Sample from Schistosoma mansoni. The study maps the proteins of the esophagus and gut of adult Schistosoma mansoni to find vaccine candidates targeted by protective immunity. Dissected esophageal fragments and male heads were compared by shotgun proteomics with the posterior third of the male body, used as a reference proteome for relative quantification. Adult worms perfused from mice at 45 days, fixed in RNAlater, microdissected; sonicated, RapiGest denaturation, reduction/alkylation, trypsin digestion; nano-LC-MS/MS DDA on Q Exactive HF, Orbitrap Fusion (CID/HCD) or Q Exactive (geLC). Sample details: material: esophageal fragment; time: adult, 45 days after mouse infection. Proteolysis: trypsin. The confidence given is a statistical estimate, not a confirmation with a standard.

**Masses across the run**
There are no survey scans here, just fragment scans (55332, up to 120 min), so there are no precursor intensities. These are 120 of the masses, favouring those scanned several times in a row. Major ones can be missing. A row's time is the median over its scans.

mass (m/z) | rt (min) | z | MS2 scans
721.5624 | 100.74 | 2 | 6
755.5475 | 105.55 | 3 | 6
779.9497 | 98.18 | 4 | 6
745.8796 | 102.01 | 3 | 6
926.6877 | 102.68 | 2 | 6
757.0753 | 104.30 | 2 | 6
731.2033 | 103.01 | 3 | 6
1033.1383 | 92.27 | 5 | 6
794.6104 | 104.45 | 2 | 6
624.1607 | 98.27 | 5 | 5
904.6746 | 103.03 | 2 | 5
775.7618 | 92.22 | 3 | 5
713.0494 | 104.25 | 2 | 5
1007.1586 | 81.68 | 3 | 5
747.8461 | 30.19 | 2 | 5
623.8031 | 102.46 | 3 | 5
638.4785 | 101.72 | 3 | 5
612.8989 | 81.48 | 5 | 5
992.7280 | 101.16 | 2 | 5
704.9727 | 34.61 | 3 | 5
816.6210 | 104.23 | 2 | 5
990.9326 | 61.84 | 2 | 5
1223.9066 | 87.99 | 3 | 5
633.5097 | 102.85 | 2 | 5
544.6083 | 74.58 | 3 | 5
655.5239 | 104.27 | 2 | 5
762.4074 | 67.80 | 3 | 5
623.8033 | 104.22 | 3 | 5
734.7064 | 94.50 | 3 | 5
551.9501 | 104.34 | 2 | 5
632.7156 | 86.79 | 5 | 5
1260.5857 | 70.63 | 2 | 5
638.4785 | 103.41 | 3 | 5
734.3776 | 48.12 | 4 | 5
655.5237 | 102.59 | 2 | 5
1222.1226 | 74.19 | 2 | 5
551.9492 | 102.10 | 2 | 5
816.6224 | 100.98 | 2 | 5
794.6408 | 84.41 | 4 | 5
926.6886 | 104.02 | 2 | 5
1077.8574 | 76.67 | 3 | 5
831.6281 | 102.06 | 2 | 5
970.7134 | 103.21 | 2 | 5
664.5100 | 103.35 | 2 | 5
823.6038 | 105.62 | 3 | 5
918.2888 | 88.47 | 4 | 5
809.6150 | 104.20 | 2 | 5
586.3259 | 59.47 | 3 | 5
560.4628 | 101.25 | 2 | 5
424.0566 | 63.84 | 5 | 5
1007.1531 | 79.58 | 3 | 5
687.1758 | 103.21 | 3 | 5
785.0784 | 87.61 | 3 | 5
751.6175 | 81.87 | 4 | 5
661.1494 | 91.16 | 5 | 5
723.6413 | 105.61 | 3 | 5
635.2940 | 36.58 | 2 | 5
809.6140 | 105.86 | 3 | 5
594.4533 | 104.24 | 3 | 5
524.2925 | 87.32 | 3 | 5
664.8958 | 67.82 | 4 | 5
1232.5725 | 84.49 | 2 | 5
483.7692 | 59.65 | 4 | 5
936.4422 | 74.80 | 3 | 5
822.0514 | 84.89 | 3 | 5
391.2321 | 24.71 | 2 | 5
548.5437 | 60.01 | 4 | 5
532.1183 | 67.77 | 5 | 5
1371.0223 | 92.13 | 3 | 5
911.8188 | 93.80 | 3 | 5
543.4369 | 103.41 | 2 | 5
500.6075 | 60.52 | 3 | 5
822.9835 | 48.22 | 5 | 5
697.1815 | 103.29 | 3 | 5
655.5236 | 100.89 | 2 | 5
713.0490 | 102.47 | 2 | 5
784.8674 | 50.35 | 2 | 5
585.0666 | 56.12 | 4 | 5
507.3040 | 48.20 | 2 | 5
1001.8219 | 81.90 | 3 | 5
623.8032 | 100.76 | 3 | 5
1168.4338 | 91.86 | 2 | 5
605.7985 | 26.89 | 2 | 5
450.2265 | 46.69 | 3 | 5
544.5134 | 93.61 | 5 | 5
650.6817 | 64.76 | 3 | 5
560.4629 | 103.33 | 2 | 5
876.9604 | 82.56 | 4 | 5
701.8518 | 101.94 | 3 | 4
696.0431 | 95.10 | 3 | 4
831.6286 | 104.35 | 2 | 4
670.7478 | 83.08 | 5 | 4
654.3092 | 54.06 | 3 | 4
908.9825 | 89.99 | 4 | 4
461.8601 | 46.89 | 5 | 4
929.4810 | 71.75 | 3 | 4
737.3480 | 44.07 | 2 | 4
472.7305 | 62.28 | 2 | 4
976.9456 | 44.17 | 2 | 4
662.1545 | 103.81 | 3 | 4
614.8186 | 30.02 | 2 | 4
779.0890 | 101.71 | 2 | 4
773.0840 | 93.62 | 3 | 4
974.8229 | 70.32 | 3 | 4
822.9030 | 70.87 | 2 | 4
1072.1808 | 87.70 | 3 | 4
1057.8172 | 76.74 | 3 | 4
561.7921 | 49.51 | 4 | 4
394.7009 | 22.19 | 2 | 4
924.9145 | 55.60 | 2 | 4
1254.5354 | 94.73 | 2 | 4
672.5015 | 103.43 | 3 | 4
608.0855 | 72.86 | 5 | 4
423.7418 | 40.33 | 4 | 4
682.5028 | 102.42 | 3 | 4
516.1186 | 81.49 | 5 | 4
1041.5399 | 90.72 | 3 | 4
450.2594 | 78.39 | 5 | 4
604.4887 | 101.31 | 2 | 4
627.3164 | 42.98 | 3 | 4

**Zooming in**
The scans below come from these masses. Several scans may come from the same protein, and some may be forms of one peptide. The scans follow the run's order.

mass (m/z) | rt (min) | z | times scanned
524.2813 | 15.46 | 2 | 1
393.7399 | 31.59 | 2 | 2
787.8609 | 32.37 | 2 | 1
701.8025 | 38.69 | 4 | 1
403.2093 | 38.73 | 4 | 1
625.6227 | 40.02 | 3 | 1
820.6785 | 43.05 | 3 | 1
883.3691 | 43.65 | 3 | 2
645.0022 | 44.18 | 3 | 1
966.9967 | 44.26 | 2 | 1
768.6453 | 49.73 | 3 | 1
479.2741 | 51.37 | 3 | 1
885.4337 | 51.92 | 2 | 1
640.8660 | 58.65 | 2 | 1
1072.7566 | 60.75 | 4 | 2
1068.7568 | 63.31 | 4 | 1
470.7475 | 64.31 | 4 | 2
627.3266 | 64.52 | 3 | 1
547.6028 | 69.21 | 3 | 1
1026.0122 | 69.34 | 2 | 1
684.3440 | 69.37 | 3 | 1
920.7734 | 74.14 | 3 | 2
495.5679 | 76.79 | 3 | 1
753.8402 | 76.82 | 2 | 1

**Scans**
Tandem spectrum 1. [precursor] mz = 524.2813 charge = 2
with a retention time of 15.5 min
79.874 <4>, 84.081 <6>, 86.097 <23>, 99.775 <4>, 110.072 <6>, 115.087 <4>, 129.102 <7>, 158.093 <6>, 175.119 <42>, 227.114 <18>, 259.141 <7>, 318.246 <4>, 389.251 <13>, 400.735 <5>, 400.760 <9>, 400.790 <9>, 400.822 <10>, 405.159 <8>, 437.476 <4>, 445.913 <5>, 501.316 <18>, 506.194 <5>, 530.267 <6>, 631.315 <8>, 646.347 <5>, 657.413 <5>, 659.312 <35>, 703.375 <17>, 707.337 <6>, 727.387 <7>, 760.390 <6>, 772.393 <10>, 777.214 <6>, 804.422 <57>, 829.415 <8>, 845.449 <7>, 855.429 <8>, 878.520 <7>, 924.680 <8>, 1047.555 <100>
Fragment ions: L/I immonium at 86.10, y1-NH3 at 158.09, y1 at 175.12, b2-NH3 at 227.11, y2-NH3 at 259.14, y3 at 389.25, b5 at 530.27, a6 at 631.32, y5 at 646.35, b6 at 659.31, y6 at 703.38, b7 at 772.39, y7 at 804.42, b8-H2O at 855.43, prec at 1047.56
Matches:
1. SRTGQEITR, 0.99
From: Innexin (inx, G4V7R2)

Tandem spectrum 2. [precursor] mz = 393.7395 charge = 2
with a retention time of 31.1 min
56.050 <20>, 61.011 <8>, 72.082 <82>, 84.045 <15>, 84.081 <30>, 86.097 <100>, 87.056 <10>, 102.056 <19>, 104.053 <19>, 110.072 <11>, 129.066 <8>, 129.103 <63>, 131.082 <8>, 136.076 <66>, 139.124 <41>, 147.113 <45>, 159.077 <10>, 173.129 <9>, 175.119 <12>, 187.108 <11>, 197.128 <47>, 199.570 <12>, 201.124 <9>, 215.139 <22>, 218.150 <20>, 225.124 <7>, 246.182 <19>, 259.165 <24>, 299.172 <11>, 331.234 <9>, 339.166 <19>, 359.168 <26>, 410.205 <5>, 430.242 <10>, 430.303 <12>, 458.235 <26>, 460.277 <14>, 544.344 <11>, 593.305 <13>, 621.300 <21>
Fragment ions: V immonium at 72.08, E-H2O immonium at 84.05, K-NH3 immonium at 84.08, L/I immonium at 86.10, N immonium at 87.06, a1 at 102.06, y1-H2O at 129.10, y1 at 147.11, a2 at 215.14, b2-H2O at 225.12, y2 at 246.18, INA internal at 299.17, b3-H2O at 339.17, b4-H2O at 410.21, y4 at 430.30, y5 at 544.34
Matches:
1. EINALVK, 0.85
2. other, 0.15
From: COP9 signalosome complex subunit 6 (G4V7G0)
Probably co-isolated: SRDVYVEIAK/3 at m/z 393.88, with y2 at 218.15, y3 at 331.23, b3 at 359.17, b4 at 458.24, y4 at 460.28, b5 at 621.30

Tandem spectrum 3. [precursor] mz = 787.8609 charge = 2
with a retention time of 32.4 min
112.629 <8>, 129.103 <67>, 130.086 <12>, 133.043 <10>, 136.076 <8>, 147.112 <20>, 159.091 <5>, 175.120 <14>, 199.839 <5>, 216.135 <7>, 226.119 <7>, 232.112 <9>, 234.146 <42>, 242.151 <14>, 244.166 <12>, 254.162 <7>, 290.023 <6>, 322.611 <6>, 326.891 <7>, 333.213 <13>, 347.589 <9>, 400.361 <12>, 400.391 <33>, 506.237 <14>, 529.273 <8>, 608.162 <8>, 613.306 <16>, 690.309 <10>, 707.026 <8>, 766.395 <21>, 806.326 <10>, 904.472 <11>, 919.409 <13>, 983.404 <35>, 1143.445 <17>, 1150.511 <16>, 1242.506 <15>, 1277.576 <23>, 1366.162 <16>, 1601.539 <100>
Fragment ions: y1-H2O at 129.10, y1-NH3 at 130.09, C(cam) immonium at 133.04, Y immonium at 136.08, y1 at 147.11, y2-H2O at 216.14, y2 at 234.15, y3 at 333.21, b4 at 506.24, b7-CH4SO at 806.33, b8-CH4SO at 919.41, b8 at 983.40, b9 at 1143.45, b10 at 1242.51, b11-CH4SO at 1277.58
Matches:
1. RAYDM[+15.9949]C[+57.0215]GIC[+57.0215]VVSK, 0.99
From: Innexin (inx, G4V7R2)

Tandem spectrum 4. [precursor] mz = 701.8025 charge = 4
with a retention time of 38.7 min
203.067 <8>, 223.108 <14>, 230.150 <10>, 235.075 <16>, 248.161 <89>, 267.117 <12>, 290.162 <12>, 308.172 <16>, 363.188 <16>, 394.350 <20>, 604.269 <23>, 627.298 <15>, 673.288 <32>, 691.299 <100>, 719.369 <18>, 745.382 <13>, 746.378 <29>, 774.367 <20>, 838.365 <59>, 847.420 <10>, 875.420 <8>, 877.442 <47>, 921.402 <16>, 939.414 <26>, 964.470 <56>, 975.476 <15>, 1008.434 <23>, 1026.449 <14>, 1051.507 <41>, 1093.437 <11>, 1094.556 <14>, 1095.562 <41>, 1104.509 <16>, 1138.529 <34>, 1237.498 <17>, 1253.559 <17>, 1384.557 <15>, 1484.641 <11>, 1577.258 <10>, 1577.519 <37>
Fragment ions: SD internal at 203.07, y2-H2O at 230.15, SM[+15.9949] internal at 235.08, y2 at 248.16, y3 at 363.19, b4 at 604.27, b5-CH4SO at 627.30, b5-H2O at 673.29, b5 at 691.30, y6 at 719.37, b6-CH4SO at 774.37, b6 at 838.37, b7-CH4SO at 875.42, y8 at 877.44, b7-H2O at 921.40, b7 at 939.41, y9 at 964.47, b8-H2O at 1008.43, b8 at 1026.45, y10 at 1051.51, y11 at 1138.53, y12 at 1253.56, y15 at 1484.64
Matches:
1. RM[+15.9949]WNSFTSM[+15.9949]FGSSDSSSGTNNKDTK, 0.99
From: MEG-8 family (G4VLP3)

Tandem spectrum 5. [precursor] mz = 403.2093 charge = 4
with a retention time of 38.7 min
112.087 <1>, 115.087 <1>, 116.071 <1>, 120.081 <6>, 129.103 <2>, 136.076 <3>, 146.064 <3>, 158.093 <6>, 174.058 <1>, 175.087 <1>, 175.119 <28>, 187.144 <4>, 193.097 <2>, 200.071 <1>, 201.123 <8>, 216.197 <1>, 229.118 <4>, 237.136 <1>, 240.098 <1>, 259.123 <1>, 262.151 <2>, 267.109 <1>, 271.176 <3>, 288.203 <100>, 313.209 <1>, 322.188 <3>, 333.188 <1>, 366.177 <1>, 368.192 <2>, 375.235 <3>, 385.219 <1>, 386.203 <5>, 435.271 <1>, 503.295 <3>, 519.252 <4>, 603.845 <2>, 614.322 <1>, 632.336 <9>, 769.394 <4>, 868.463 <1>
Fragment ions: R-NH3 immonium at 112.09, F immonium at 120.08, y1-NH3 at 158.09, y1 at 175.12, y2 at 262.15, y3 at 333.19, EHV internal at 366.18, y5 at 519.25, y6-H2O at 614.32, y6 at 632.34, y7 at 769.39, y8 at 868.46
Matches:
1. NFTIEHVHIDAASR, 0.99
From: NADH dehydrogenase [ubiquinone] 1 alpha subcomplex subunit 9, mitochondrial (A0A3Q0KK25)

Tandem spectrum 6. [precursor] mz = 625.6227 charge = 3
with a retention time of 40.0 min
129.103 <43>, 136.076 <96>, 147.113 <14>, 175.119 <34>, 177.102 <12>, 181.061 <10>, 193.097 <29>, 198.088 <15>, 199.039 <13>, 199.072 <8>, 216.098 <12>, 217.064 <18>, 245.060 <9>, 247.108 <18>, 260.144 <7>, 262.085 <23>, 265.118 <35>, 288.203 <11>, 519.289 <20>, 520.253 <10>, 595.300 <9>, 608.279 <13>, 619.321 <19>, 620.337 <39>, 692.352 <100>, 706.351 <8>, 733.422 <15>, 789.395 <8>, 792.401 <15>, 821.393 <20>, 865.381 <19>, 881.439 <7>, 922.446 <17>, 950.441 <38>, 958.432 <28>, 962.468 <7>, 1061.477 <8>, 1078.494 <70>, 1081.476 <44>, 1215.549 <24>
Fragment ions: y1 at 175.12, b2-CH4SO at 198.09, b2-NH3 at 245.06, b2 at 262.09, y4 at 595.30, y9++ at 608.28, y5 at 692.35, y11++ at 706.35, y6 at 821.39, y7 at 950.44, y8-NH3 at 1061.48, y8 at 1078.49, y9 at 1215.55
Matches:
1. M[+15.9949]NTTPVHQEEPSFWR, 0.99
From: MEG-8 family (G4VLP3)

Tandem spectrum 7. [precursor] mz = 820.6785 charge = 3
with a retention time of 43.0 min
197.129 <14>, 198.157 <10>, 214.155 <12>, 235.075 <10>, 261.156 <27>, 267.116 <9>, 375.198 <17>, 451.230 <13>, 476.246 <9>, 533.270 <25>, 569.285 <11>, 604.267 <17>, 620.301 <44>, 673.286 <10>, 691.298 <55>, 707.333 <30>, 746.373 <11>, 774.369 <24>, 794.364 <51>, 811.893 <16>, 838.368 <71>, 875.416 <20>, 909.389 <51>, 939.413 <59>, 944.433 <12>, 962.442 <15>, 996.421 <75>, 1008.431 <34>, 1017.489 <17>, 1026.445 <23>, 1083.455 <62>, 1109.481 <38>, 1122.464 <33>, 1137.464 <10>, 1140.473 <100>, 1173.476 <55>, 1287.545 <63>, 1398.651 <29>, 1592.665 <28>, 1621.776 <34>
Against scan 4, the neutral mass is about 344.17 Da lighter. The peaks in common include scan 4's b4, b5, b6, b7 and b8. Shifted by that mass: scan 4's y6 to 375.20 (y3 here), y8 to 533.27 (y5 here), y9 to 620.30 (y6 here), y10 to 707.33 (y7 here), y11 to 794.36 (y8 here).
Fragment ions: SM[+15.9949] internal at 235.08, y2 at 261.16, y3 at 375.20, y4 at 476.25, y5 at 533.27, b4 at 604.27, y6 at 620.30, b5-H2O at 673.29, b5 at 691.30, y7 at 707.33, b6-CH4SO at 774.37, y8 at 794.36, b6 at 838.37, b7-CH4SO at 875.42, y9 at 909.39, b7 at 939.41, b8-CH4SO at 962.44, y10 at 996.42, b8-H2O at 1008.43, b8 at 1026.45, y11 at 1083.46, b9-CH4SO at 1109.48, y12-H2O at 1122.46, y12 at 1140.47, b9 at 1173.48, y13 at 1287.55
Matches:
1. RM[+15.9949]WNSFTSM[+15.9949]FGSSDSSSGTNNK, 0.99
From: MEG-8 family (G4VLP3)

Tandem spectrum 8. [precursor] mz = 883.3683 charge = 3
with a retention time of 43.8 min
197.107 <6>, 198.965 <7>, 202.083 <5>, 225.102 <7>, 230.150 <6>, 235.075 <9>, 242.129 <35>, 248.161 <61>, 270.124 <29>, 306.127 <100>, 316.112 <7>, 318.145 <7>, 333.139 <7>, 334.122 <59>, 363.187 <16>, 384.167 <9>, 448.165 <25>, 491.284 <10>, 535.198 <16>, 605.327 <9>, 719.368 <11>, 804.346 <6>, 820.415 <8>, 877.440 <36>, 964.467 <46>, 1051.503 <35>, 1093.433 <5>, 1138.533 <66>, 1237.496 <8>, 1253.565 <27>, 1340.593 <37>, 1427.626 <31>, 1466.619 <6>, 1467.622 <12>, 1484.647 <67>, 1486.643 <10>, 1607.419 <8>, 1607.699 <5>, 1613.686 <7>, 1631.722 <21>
Against scan 4, this peptide measures about 156.10 Da lighter. Recurring here: scan 4's y3, y6, y8, y9, y10, y11, y12 and y15. Shifted by that mass: scan 4's b4 to 448.17 (b3 here), b5 to 535.20 (b4 here).
Fragment ions: NS internal at 202.08, y2-H2O at 230.15, SM[+15.9949] internal at 235.08, y2 at 248.16, b2-CH4SO at 270.12, a2 at 306.13, b2-H2O at 316.11, SSGT internal at 333.14, b2 at 334.12, y3 at 363.19, b3-CH4SO at 384.17, b3 at 448.17, y4 at 491.28, b4 at 535.20, y5 at 605.33, y6 at 719.37, y7 at 820.42, y8 at 877.44, y9 at 964.47, y10 at 1051.50, y11 at 1138.53, y12 at 1253.57, y13 at 1340.59, y14 at 1427.63, y15-NH3 at 1467.62, y15 at 1484.65, y16 at 1631.72
Matches:
1. M[+15.9949]WNSFTSM[+15.9949]FGSSDSSSGTNNKDTK, 0.99
From: MEG-8 family (G4VLP3)

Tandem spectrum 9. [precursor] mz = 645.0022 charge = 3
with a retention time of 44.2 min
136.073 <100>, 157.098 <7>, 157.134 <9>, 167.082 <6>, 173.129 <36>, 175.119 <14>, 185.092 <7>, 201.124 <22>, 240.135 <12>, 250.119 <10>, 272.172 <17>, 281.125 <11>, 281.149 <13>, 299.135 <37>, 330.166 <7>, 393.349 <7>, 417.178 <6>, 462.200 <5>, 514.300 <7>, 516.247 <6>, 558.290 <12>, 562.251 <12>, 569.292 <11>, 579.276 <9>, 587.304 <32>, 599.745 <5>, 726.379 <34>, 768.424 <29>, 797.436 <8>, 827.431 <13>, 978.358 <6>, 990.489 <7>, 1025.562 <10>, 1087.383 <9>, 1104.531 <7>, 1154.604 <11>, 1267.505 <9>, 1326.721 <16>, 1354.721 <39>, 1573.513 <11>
Fragment ions: Y immonium at 136.07, PS-CO internal at 157.10, PS-H2O internal at 167.08, a2 at 173.13, PS internal at 185.09, b2 at 201.12, PSN-H2O internal at 281.13, y2 at 281.15, PSN internal at 299.14, b3 at 330.17, PSNY internal at 462.20, y5-NH3 at 562.25, b5-H2O at 569.29, y5 at 579.28, b5 at 587.30, b7 at 797.44, a13 at 1326.72, b13 at 1354.72
Matches:
1. SLEKEPLKDGSGIPSNYV, 0.90
From: Innexin (inx, G4V7R2)

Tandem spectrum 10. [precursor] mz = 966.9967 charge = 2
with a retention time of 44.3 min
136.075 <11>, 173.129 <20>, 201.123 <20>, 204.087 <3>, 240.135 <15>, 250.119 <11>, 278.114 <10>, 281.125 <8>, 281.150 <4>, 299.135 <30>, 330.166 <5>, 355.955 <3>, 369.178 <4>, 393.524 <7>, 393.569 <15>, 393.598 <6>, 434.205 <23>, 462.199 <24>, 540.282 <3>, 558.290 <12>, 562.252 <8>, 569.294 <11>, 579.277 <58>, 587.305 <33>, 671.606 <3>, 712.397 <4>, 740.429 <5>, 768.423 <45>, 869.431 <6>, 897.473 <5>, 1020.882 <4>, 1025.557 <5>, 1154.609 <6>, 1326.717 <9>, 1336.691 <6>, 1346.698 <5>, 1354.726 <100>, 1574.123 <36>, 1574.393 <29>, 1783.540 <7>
The same neutral mass as scan 9, in a different charge state and at about the same time. Shared peaks include scan 9's b2, b3, b5, b13, y2 and y5.
Fragment ions: Y immonium at 136.08, a2 at 173.13, b2 at 201.12, NY-CO internal at 250.12, NY internal at 278.11, PSN-H2O internal at 281.13, y2 at 281.15, PSN internal at 299.14, b3 at 330.17, PSNY internal at 462.20, y5-NH3 at 562.25, b5-H2O at 569.29, y5 at 579.28, b5 at 587.31, y13 at 1346.70, b13 at 1354.73
Matches:
1. SLEKEPLKDGSGIPSNYV, 0.90
From: Innexin (inx, G4V7R2)

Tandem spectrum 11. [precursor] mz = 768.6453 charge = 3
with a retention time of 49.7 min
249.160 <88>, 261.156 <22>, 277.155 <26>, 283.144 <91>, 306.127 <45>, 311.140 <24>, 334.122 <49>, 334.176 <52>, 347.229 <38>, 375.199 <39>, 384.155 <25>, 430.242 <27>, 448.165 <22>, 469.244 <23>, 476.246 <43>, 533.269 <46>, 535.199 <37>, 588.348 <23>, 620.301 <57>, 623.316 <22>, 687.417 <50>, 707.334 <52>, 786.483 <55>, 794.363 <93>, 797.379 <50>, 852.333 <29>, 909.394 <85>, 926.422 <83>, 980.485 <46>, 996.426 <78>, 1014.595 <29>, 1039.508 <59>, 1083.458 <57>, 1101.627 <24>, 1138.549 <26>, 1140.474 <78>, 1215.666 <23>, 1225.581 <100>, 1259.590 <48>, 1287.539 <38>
Against scan 7, this peptide measures about 156.10 Da lighter. Shared peaks include that scan's y6, y7, y8, y9, y10, y11, y12 and y13. Shifted by that mass: scan 7's b4 to 448.17 (b3 here), b5 to 535.20 (b4 here).
Fragment ions: y2 at 261.16, a2 at 306.13, b2 at 334.12, y3 at 375.20, b3 at 448.17, y4 at 476.25, y5 at 533.27, b4 at 535.20, y6 at 620.30, y7 at 707.33, y8 at 794.36, b7-H2O at 852.33, y9 at 909.39, y10 at 996.43, y11 at 1083.46, y12 at 1140.47, y13 at 1287.54
Matches:
1. M[+15.9949]WNSFTSM[+15.9949]FGSSDSSSGTNNK, 0.99
From: MEG-8 family (G4VLP3)

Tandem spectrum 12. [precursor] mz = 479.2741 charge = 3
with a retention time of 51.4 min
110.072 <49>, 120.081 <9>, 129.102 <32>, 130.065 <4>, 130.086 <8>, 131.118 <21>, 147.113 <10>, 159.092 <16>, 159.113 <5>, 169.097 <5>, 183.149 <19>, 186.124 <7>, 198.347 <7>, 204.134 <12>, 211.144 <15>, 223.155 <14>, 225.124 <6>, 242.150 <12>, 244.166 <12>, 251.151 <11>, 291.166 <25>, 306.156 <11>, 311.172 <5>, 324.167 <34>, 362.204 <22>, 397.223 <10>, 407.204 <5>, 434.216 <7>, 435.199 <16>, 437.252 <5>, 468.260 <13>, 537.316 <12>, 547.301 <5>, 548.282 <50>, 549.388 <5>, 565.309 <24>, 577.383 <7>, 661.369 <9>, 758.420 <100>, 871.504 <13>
Fragment ions: H immonium at 110.07, y1-H2O at 129.10, y1-NH3 at 130.09, y1 at 147.11, W immonium at 159.09, IP-CO internal at 183.15, y2-H2O at 186.12, y2 at 204.13, IP internal at 211.14, HI-CO internal at 223.16, b2-NH3 at 225.12, b2 at 242.15, HI internal at 251.15, y3 at 291.17, SVH-H2O internal at 306.16, b3-H2O at 311.17, SVH internal at 324.17, y4 at 362.20, PLW internal at 397.22, SVHI internal at 437.25, PLWA internal at 468.26, a5 at 537.32, b5-H2O at 547.30, y5 at 548.28, b5 at 565.31, y6 at 661.37, y7 at 758.42, y8 at 871.50
Matches:
1. LQSVHIPLWASGK, 0.99
From: NADH dehydrogenase [ubiquinone] 1 alpha subcomplex subunit 9, mitochondrial (A0A3Q0KK25)

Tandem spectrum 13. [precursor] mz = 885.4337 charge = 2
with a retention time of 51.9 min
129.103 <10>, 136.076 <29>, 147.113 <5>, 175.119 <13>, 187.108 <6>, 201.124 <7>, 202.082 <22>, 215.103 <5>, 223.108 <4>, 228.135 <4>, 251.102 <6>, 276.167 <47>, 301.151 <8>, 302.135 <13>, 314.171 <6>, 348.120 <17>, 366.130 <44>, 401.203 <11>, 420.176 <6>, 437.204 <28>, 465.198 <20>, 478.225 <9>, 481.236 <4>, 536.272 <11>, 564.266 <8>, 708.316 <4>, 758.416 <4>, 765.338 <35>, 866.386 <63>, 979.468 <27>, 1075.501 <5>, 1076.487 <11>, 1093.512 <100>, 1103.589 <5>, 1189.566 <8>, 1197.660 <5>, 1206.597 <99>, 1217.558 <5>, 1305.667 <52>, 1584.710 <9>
Fragment ions: Y immonium at 136.08, y1 at 175.12, DV-CO internal at 187.11, DV internal at 215.10, a2 at 223.11, IN internal at 228.14, b2 at 251.10, y2 at 276.17, SDV internal at 302.14, DVV internal at 314.17, b3-H2O at 348.12, b3 at 366.13, SDVV internal at 401.20, a4 at 437.20, b4 at 465.20, y4 at 478.23, y9-H2O++ at 481.24, a5 at 536.27, b5 at 564.27, y6 at 708.32, y7 at 765.34, y8 at 866.39, y9 at 979.47, y10-H2O at 1075.50, y10-NH3 at 1076.49, y10 at 1093.51, y11-NH3 at 1189.57, y11 at 1206.60, y12 at 1305.67
Matches:
1. YSDVVINLTGTESDTR, 0.99
From: NADH dehydrogenase [ubiquinone] 1 alpha subcomplex subunit 9, mitochondrial (A0A3Q0KK25)

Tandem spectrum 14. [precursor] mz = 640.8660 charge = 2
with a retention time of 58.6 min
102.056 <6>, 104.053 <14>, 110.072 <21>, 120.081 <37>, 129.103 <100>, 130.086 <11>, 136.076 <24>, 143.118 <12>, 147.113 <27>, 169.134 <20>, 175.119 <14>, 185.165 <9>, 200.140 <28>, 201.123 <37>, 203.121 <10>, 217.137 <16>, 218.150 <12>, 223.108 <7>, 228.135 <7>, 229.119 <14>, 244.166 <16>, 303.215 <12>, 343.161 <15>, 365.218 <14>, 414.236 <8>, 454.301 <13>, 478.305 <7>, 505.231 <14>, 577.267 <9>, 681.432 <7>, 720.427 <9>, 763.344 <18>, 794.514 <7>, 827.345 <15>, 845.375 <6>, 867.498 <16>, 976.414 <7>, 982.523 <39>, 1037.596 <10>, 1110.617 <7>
Fragment ions: E immonium at 102.06, F immonium at 120.08, y1-H2O at 129.10, y1-NH3 at 130.09, a2 at 143.12, y1 at 147.11, y2-H2O at 200.14, y2-NH3 at 201.12, y2 at 218.15, y3 at 365.22, b4 at 414.24, y4 at 478.31, DFIE internal at 505.23, y6 at 720.43, y7 at 867.50, y8 at 982.52, y9 at 1110.62
Matches:
1. VAKDFIELFAK, 0.99
From: Innexin (inx, G4V7R2)

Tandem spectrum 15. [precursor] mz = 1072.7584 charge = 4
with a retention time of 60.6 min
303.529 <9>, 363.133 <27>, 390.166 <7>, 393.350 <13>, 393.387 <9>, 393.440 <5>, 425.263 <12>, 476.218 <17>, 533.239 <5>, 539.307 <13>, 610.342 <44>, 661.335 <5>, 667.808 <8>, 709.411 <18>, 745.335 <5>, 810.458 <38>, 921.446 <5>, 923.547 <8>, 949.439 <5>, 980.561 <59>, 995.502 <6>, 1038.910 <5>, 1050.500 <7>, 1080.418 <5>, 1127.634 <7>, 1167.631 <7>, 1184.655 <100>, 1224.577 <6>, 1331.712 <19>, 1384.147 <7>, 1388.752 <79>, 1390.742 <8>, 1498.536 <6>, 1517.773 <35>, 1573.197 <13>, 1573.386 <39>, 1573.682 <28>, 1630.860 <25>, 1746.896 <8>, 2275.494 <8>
Fragment ions: b3 at 363.13, PYE internal at 390.17, y3 at 425.26, b4 at 476.22, b5 at 533.24, y4 at 539.31, y5 at 610.34, b6 at 661.34, b12-H2O++ at 667.81, y6 at 709.41, y7 at 810.46, b8 at 921.45, y8 at 923.55, y9 at 980.56, b9 at 1050.50, y10 at 1127.63, y11-NH3 at 1167.63, y11 at 1184.66, y12 at 1331.71, y13 at 1388.75, y14 at 1517.77, y15 at 1630.86
Matches:
1. SM[+15.9949]QLGKPYETNSAVTAM[+15.9949]SNQENEDLEGFGFGLTVANHIR, 0.99
From: Innexin (inx, G4V7R2)

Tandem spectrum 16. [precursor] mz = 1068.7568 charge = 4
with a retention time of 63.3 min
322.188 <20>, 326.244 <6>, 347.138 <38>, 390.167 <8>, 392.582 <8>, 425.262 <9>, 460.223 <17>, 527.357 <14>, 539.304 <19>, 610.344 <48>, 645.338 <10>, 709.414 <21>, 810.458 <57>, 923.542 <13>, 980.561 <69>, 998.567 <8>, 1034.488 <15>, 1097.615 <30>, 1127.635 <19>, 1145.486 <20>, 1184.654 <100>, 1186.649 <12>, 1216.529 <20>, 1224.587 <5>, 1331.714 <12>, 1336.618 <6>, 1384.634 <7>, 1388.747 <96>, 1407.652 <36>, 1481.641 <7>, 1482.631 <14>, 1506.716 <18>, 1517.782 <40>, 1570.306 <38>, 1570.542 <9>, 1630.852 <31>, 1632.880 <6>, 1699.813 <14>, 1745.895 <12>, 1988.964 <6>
Against scan 15, the neutral mass is about 16.01 Da lighter. Shared peaks include that scan's y8, y9, y10, y11, y12, y13, y14 and y15. Shifted by that mass: that scan's b4 to 460.22, b6 to 645.34, b9 to 1034.49.
Fragment ions: b3 at 347.14, PYE internal at 390.17, y3 at 425.26, b4 at 460.22, y4 at 539.30, y5 at 610.34, b6 at 645.34, y6 at 709.41, y7 at 810.46, y8 at 923.54, y9 at 980.56, b9 at 1034.49, y10 at 1127.64, y11 at 1184.65, y12 at 1331.71, b12 at 1336.62, y13 at 1388.75, b13 at 1407.65, b14 at 1506.72, y14 at 1517.78, y15 at 1630.85, y16 at 1745.90, y18 at 1988.96
Matches:
1. SMQLGKPYETNSAVTAM[+15.9949]SNQENEDLEGFGFGLTVANHIR, 0.99
From: Innexin (inx, G4V7R2)

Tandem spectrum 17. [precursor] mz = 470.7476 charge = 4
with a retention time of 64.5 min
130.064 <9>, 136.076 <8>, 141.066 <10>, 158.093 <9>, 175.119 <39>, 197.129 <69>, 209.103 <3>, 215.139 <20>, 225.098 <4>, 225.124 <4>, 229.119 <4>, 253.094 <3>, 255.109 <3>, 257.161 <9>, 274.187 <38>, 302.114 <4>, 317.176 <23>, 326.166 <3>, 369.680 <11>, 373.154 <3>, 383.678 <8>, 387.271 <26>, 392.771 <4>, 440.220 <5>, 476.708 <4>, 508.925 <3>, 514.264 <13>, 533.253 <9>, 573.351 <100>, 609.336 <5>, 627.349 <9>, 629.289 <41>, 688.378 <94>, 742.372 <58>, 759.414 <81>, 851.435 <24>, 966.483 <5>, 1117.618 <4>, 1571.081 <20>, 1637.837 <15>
Fragment ions: y1-NH3 at 158.09, y1 at 175.12, HA internal at 209.10, a2 at 215.14, DH-CO internal at 225.10, b2-H2O at 225.12, LD internal at 229.12, DH internal at 253.09, y2-NH3 at 257.16, y2 at 274.19, DW internal at 302.11, y3 at 387.27, y12+++ at 508.93, DRLE internal at 514.26, y4 at 573.35, b5-H2O at 609.34, b5 at 627.35, y5 at 688.38, y6 at 759.41, b8-H2O at 966.48, y13 at 1637.84
Matches:
1. ELLDRLEDHADWLVR, 0.99
From: Surfeit locus protein, putative (A0A3Q0KTC7)

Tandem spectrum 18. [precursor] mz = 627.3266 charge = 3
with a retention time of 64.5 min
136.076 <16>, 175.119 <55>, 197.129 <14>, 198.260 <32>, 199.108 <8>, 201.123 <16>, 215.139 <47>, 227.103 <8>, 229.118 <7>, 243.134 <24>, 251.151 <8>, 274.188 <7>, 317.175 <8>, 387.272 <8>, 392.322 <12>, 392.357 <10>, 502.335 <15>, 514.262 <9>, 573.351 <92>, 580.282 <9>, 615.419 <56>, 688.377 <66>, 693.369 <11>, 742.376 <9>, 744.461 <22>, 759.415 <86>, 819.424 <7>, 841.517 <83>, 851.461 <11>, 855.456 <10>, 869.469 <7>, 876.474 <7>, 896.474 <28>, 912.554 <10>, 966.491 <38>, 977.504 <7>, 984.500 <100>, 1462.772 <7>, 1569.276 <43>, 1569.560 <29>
The same neutral mass as scan 17, at another charge and at about the same time. The peaks in common include scan 17's y1, y2, y3, y4, y5 and y6.
Fragment ions: y1 at 175.12, LD-CO internal at 201.12, a2 at 215.14, LD internal at 229.12, b2 at 243.13, y2 at 274.19, y3 at 387.27, DRLE internal at 514.26, y4 at 573.35, y5 at 688.38, y6 at 759.42, y13++ at 819.42, b7-H2O at 851.46, b7 at 869.47, y7 at 896.47, b8-H2O at 966.49, b8 at 984.50
Matches:
1. ELLDRLEDHADWLVR, 0.99
From: Surfeit locus protein, putative (A0A3Q0KTC7)
Probably co-isolated: NSQLHLLC[+57.0215]APELLTLR/3 at m/z 626.68, with y4 at 502.34, b5 at 580.28, y5 at 615.42, b6 at 693.37, y6 at 744.46, y7 at 841.52, y8 at 912.55

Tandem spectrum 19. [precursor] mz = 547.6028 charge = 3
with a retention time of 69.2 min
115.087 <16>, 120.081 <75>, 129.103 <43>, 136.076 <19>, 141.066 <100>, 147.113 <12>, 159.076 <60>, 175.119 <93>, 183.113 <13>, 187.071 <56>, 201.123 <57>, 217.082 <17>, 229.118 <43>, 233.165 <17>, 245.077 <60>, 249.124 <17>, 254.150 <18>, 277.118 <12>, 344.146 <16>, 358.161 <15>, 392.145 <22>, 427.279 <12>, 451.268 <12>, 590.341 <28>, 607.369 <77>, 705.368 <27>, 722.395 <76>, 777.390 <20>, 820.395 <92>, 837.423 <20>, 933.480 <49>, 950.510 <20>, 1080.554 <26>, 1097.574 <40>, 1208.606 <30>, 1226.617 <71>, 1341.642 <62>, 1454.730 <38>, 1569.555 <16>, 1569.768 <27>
Fragment ions: F immonium at 120.08, Y immonium at 136.08, a2 at 159.08, y1 at 175.12, b2 at 187.07, DL-CO internal at 201.12, DE-CO internal at 217.08, DL internal at 229.12, DE internal at 245.08, EF-CO internal at 249.12, EF internal at 277.12, DLD internal at 344.15, LDE internal at 358.16, DEF internal at 392.15, y3-NH3 at 427.28, y4-NH3 at 590.34, y4 at 607.37, y5-NH3 at 705.37, y5 at 722.40, y6-NH3 at 820.40, y6 at 837.42, y7-NH3 at 933.48, y7 at 950.51, y8-NH3 at 1080.55, y8 at 1097.57, y9-H2O at 1208.61, y9 at 1226.62, y10 at 1341.64, y11 at 1454.73, y12 at 1569.77
Matches:
1. ADLDEFIDDYLRR, 0.99
From: Innexin (inx, G4V7R2)

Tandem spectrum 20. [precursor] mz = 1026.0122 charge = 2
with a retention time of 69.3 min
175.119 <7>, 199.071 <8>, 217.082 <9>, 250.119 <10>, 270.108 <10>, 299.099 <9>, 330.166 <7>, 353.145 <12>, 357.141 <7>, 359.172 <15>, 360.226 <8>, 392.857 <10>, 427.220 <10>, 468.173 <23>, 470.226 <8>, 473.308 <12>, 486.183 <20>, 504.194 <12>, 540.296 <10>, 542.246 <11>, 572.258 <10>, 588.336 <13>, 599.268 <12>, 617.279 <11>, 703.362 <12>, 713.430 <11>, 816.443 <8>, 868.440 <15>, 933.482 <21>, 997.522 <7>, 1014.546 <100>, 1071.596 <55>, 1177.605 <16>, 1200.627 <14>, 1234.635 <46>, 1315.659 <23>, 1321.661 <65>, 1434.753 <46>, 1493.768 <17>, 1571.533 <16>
Fragment ions: b2-H2O at 199.07, b2 at 217.08, b3-H2O at 270.11, TDI internal at 330.17, y3 at 360.23, PTLD internal at 427.22, y4 at 473.31, b5-H2O at 486.18, b5 at 504.19, PTLDD internal at 542.25, y5 at 588.34, b6-H2O at 599.27, b6 at 617.28, y6 at 703.36, y7 at 816.44, y9-NH3 at 997.52, y9 at 1014.55, y10 at 1177.61, y11 at 1234.64, y12 at 1321.66, y13 at 1434.75
Matches:
1. ESATDILSGYPTLDDLNVK, 0.99
From: NADH dehydrogenase [ubiquinone] 1 alpha subcomplex subunit 9, mitochondrial (A0A3Q0KK25)

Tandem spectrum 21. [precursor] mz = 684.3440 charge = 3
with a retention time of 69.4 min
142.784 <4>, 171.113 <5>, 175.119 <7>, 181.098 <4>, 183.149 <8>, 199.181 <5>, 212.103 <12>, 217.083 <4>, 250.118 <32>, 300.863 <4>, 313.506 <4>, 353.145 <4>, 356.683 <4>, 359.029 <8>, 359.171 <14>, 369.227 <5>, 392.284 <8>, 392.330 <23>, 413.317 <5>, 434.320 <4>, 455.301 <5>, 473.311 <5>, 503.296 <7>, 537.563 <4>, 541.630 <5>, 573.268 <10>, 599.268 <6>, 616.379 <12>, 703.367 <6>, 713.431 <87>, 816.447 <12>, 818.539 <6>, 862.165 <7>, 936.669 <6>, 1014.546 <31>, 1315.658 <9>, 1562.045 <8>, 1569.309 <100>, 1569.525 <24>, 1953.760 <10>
Same neutral mass as scan 20, at another charge and at about the same time. Shared peaks include that scan's b2, y4, y6, y7 and y9.
Fragment ions: b2 at 217.08, y4-H2O at 455.30, y4 at 473.31, b6-H2O at 599.27, y6 at 703.37, y7 at 816.45, y9 at 1014.55
Matches:
1. ESATDILSGYPTLDDLNVK, 0.90
From: NADH dehydrogenase [ubiquinone] 1 alpha subcomplex subunit 9, mitochondrial (A0A3Q0KK25)

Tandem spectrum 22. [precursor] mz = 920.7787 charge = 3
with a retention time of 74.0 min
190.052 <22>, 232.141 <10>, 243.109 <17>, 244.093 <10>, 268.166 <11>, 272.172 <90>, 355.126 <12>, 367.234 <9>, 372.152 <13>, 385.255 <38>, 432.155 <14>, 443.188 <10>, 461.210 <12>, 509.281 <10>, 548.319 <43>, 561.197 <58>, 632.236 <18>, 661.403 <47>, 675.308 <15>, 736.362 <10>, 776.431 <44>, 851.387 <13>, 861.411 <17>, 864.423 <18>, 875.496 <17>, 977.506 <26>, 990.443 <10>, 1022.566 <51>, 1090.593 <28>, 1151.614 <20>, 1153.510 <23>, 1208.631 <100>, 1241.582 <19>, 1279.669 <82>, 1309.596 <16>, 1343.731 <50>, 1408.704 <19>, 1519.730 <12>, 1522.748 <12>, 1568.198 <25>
Fragment ions: y2 at 232.14, y4 at 461.21, y6 at 675.31, y8 at 861.41, y9 at 990.44, y10 at 1153.51, b11 at 1241.58, y12 at 1309.60, y14 at 1519.73
Matches:
1. LDPLQTC[+57.0215]GENLPIGVYESVVDNDGR, 0.90
From: COP9 signalosome complex subunit 6 (G4V7G0)

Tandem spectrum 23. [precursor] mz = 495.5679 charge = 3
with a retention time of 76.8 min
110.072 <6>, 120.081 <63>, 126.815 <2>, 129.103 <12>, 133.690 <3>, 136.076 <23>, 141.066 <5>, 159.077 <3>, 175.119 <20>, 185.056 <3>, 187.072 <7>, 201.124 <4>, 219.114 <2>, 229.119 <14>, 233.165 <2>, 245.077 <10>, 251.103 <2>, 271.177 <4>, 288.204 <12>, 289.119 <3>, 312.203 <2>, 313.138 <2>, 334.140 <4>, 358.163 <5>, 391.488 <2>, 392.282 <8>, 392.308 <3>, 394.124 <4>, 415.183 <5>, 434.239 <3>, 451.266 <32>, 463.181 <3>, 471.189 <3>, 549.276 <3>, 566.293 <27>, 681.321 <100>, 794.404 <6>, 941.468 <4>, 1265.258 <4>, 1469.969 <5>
Against scan 19, this peptide measures about 156.10 Da lighter. Shared peaks include scan 19's b2 and y1. Shifted by that mass: that scan's y4 to 451.27 (y3 here), y5 to 566.29 (y4 here), y6 to 681.32 (y5 here), y7 to 794.40 (y6 here), y8 to 941.47 (y7 here).
Fragment ions: F immonium at 120.08, Y immonium at 136.08, a2 at 159.08, y1 at 175.12, b2 at 187.07, DL-CO internal at 201.12, DL internal at 229.12, DE internal at 245.08, y2-NH3 at 271.18, y2 at 288.20, LDE internal at 358.16, DDY internal at 394.12, b4 at 415.18, y3-NH3 at 434.24, y3 at 451.27, y4 at 566.29, y5 at 681.32, y6 at 794.40, y7 at 941.47
Matches:
1. ADLDEFIDDYLR, 0.99
From: Innexin (inx, G4V7R2)

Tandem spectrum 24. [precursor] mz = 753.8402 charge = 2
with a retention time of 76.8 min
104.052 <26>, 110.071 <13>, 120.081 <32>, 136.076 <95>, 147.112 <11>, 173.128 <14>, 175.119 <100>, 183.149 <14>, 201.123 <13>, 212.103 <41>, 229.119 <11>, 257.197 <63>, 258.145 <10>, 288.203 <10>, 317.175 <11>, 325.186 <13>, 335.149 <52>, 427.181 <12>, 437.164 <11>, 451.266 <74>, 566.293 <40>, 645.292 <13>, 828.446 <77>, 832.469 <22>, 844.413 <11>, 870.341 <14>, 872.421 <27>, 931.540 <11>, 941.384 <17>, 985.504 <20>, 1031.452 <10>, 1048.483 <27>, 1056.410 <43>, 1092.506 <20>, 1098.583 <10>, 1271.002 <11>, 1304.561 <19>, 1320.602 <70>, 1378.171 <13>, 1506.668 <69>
Relative to scan 23, the neutral mass is about 21.98 Da heavier. Shared peaks include that scan's y1, y2, y3 and y4.
Fragment ions: F immonium at 120.08, Y immonium at 136.08, y1 at 175.12, DL-CO internal at 201.12, DL internal at 229.12, y2 at 288.20, y3 at 451.27, y4 at 566.29, b8 at 941.38, b9 at 1056.41, y8 at 1092.51, y10 at 1320.60, prec at 1506.67
Matches:
1. ADLDEFIDDYLR and a sodium ion in place of a proton (+21.982 Da), position not fixed by the fragments, 0.90
From: Innexin (inx, G4V7R2)

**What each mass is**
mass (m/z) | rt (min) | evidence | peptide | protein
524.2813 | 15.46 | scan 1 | SRTGQEITR | inx
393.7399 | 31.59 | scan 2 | EINALVK | COP9 signalosome complex subunit 6 (G4V7G0)
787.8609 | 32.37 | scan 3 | RAYDM[+15.9949]C[+57.0215]GIC[+57.0215]VVSK | inx
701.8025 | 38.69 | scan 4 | RM[+15.9949]WNSFTSM[+15.9949]FGSSDSSSGTNNKDTK | MEG-8 family (G4VLP3)
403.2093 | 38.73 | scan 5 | NFTIEHVHIDAASR | NADH dehydrogenase [ubiquinone] 1 alpha subcomplex subunit 9, mitochondrial (A0A3Q0KK25)
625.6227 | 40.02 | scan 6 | M[+15.9949]NTTPVHQEEPSFWR | MEG-8 family (G4VLP3)
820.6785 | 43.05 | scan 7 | RM[+15.9949]WNSFTSM[+15.9949]FGSSDSSSGTNNK | MEG-8 family (G4VLP3)
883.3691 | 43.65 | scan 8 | M[+15.9949]WNSFTSM[+15.9949]FGSSDSSSGTNNKDTK | MEG-8 family (G4VLP3)
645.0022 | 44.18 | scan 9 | SLEKEPLKDGSGIPSNYV | inx
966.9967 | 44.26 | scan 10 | SLEKEPLKDGSGIPSNYV | inx
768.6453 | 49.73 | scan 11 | M[+15.9949]WNSFTSM[+15.9949]FGSSDSSSGTNNK | MEG-8 family (G4VLP3)
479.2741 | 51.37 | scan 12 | LQSVHIPLWASGK | NADH dehydrogenase [ubiquinone] 1 alpha subcomplex subunit 9, mitochondrial (A0A3Q0KK25)
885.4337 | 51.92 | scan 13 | YSDVVINLTGTESDTR | NADH dehydrogenase [ubiquinone] 1 alpha subcomplex subunit 9, mitochondrial (A0A3Q0KK25)
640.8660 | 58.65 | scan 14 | VAKDFIELFAK | inx
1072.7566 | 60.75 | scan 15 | SM[+15.9949]QLGKPYETNSAVTAM[+15.9949]SNQENEDLEGFGFGLTVANHIR | inx
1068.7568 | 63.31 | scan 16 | SMQLGKPYETNSAVTAM[+15.9949]SNQENEDLEGFGFGLTVANHIR | inx
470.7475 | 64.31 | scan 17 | ELLDRLEDHADWLVR | Surfeit locus protein, putative (A0A3Q0KTC7)
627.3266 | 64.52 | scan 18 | ELLDRLEDHADWLVR | Surfeit locus protein, putative (A0A3Q0KTC7)
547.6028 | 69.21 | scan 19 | ADLDEFIDDYLRR | inx
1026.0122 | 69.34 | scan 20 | ESATDILSGYPTLDDLNVK | NADH dehydrogenase [ubiquinone] 1 alpha subcomplex subunit 9, mitochondrial (A0A3Q0KK25)
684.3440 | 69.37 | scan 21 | ESATDILSGYPTLDDLNVK | NADH dehydrogenase [ubiquinone] 1 alpha subcomplex subunit 9, mitochondrial (A0A3Q0KK25)
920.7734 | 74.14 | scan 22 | LDPLQTC[+57.0215]GENLPIGVYESVVDNDGR | COP9 signalosome complex subunit 6 (G4V7G0)
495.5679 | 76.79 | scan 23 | ADLDEFIDDYLR | inx
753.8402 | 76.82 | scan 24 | ADLDEFIDDYLR + a sodium ion in place of a proton (+21.982 Da) (site open) | inx

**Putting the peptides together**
- Scans 1, 3, 9, 10, 14, 15, 16, 19, 23 and 24: 7 peptides of Innexin (inx, G4V7R2). These scans cover residues 2-12, 190-202, 246-284, 377-398 and 441-458 of its 458 residues.
- Scans 2 and 22: 2 peptides of COP9 signalosome complex subunit 6 (G4V7G0). These scans cover residues 133-157 and 237-243 of its 325 residues.
- Scans 4, 6, 7, 8 and 11: 5 peptides of MEG-8 family (G4VLP3). These scans cover residues 38-77 of its 140 residues.
- Scans 5, 12, 13, 20 and 21: 4 peptides of NADH dehydrogenase [ubiquinone] 1 alpha subcomplex subunit 9, mitochondrial (A0A3Q0KK25). These scans cover residues 121-150, 232-244 and 336-354 of its 393 residues.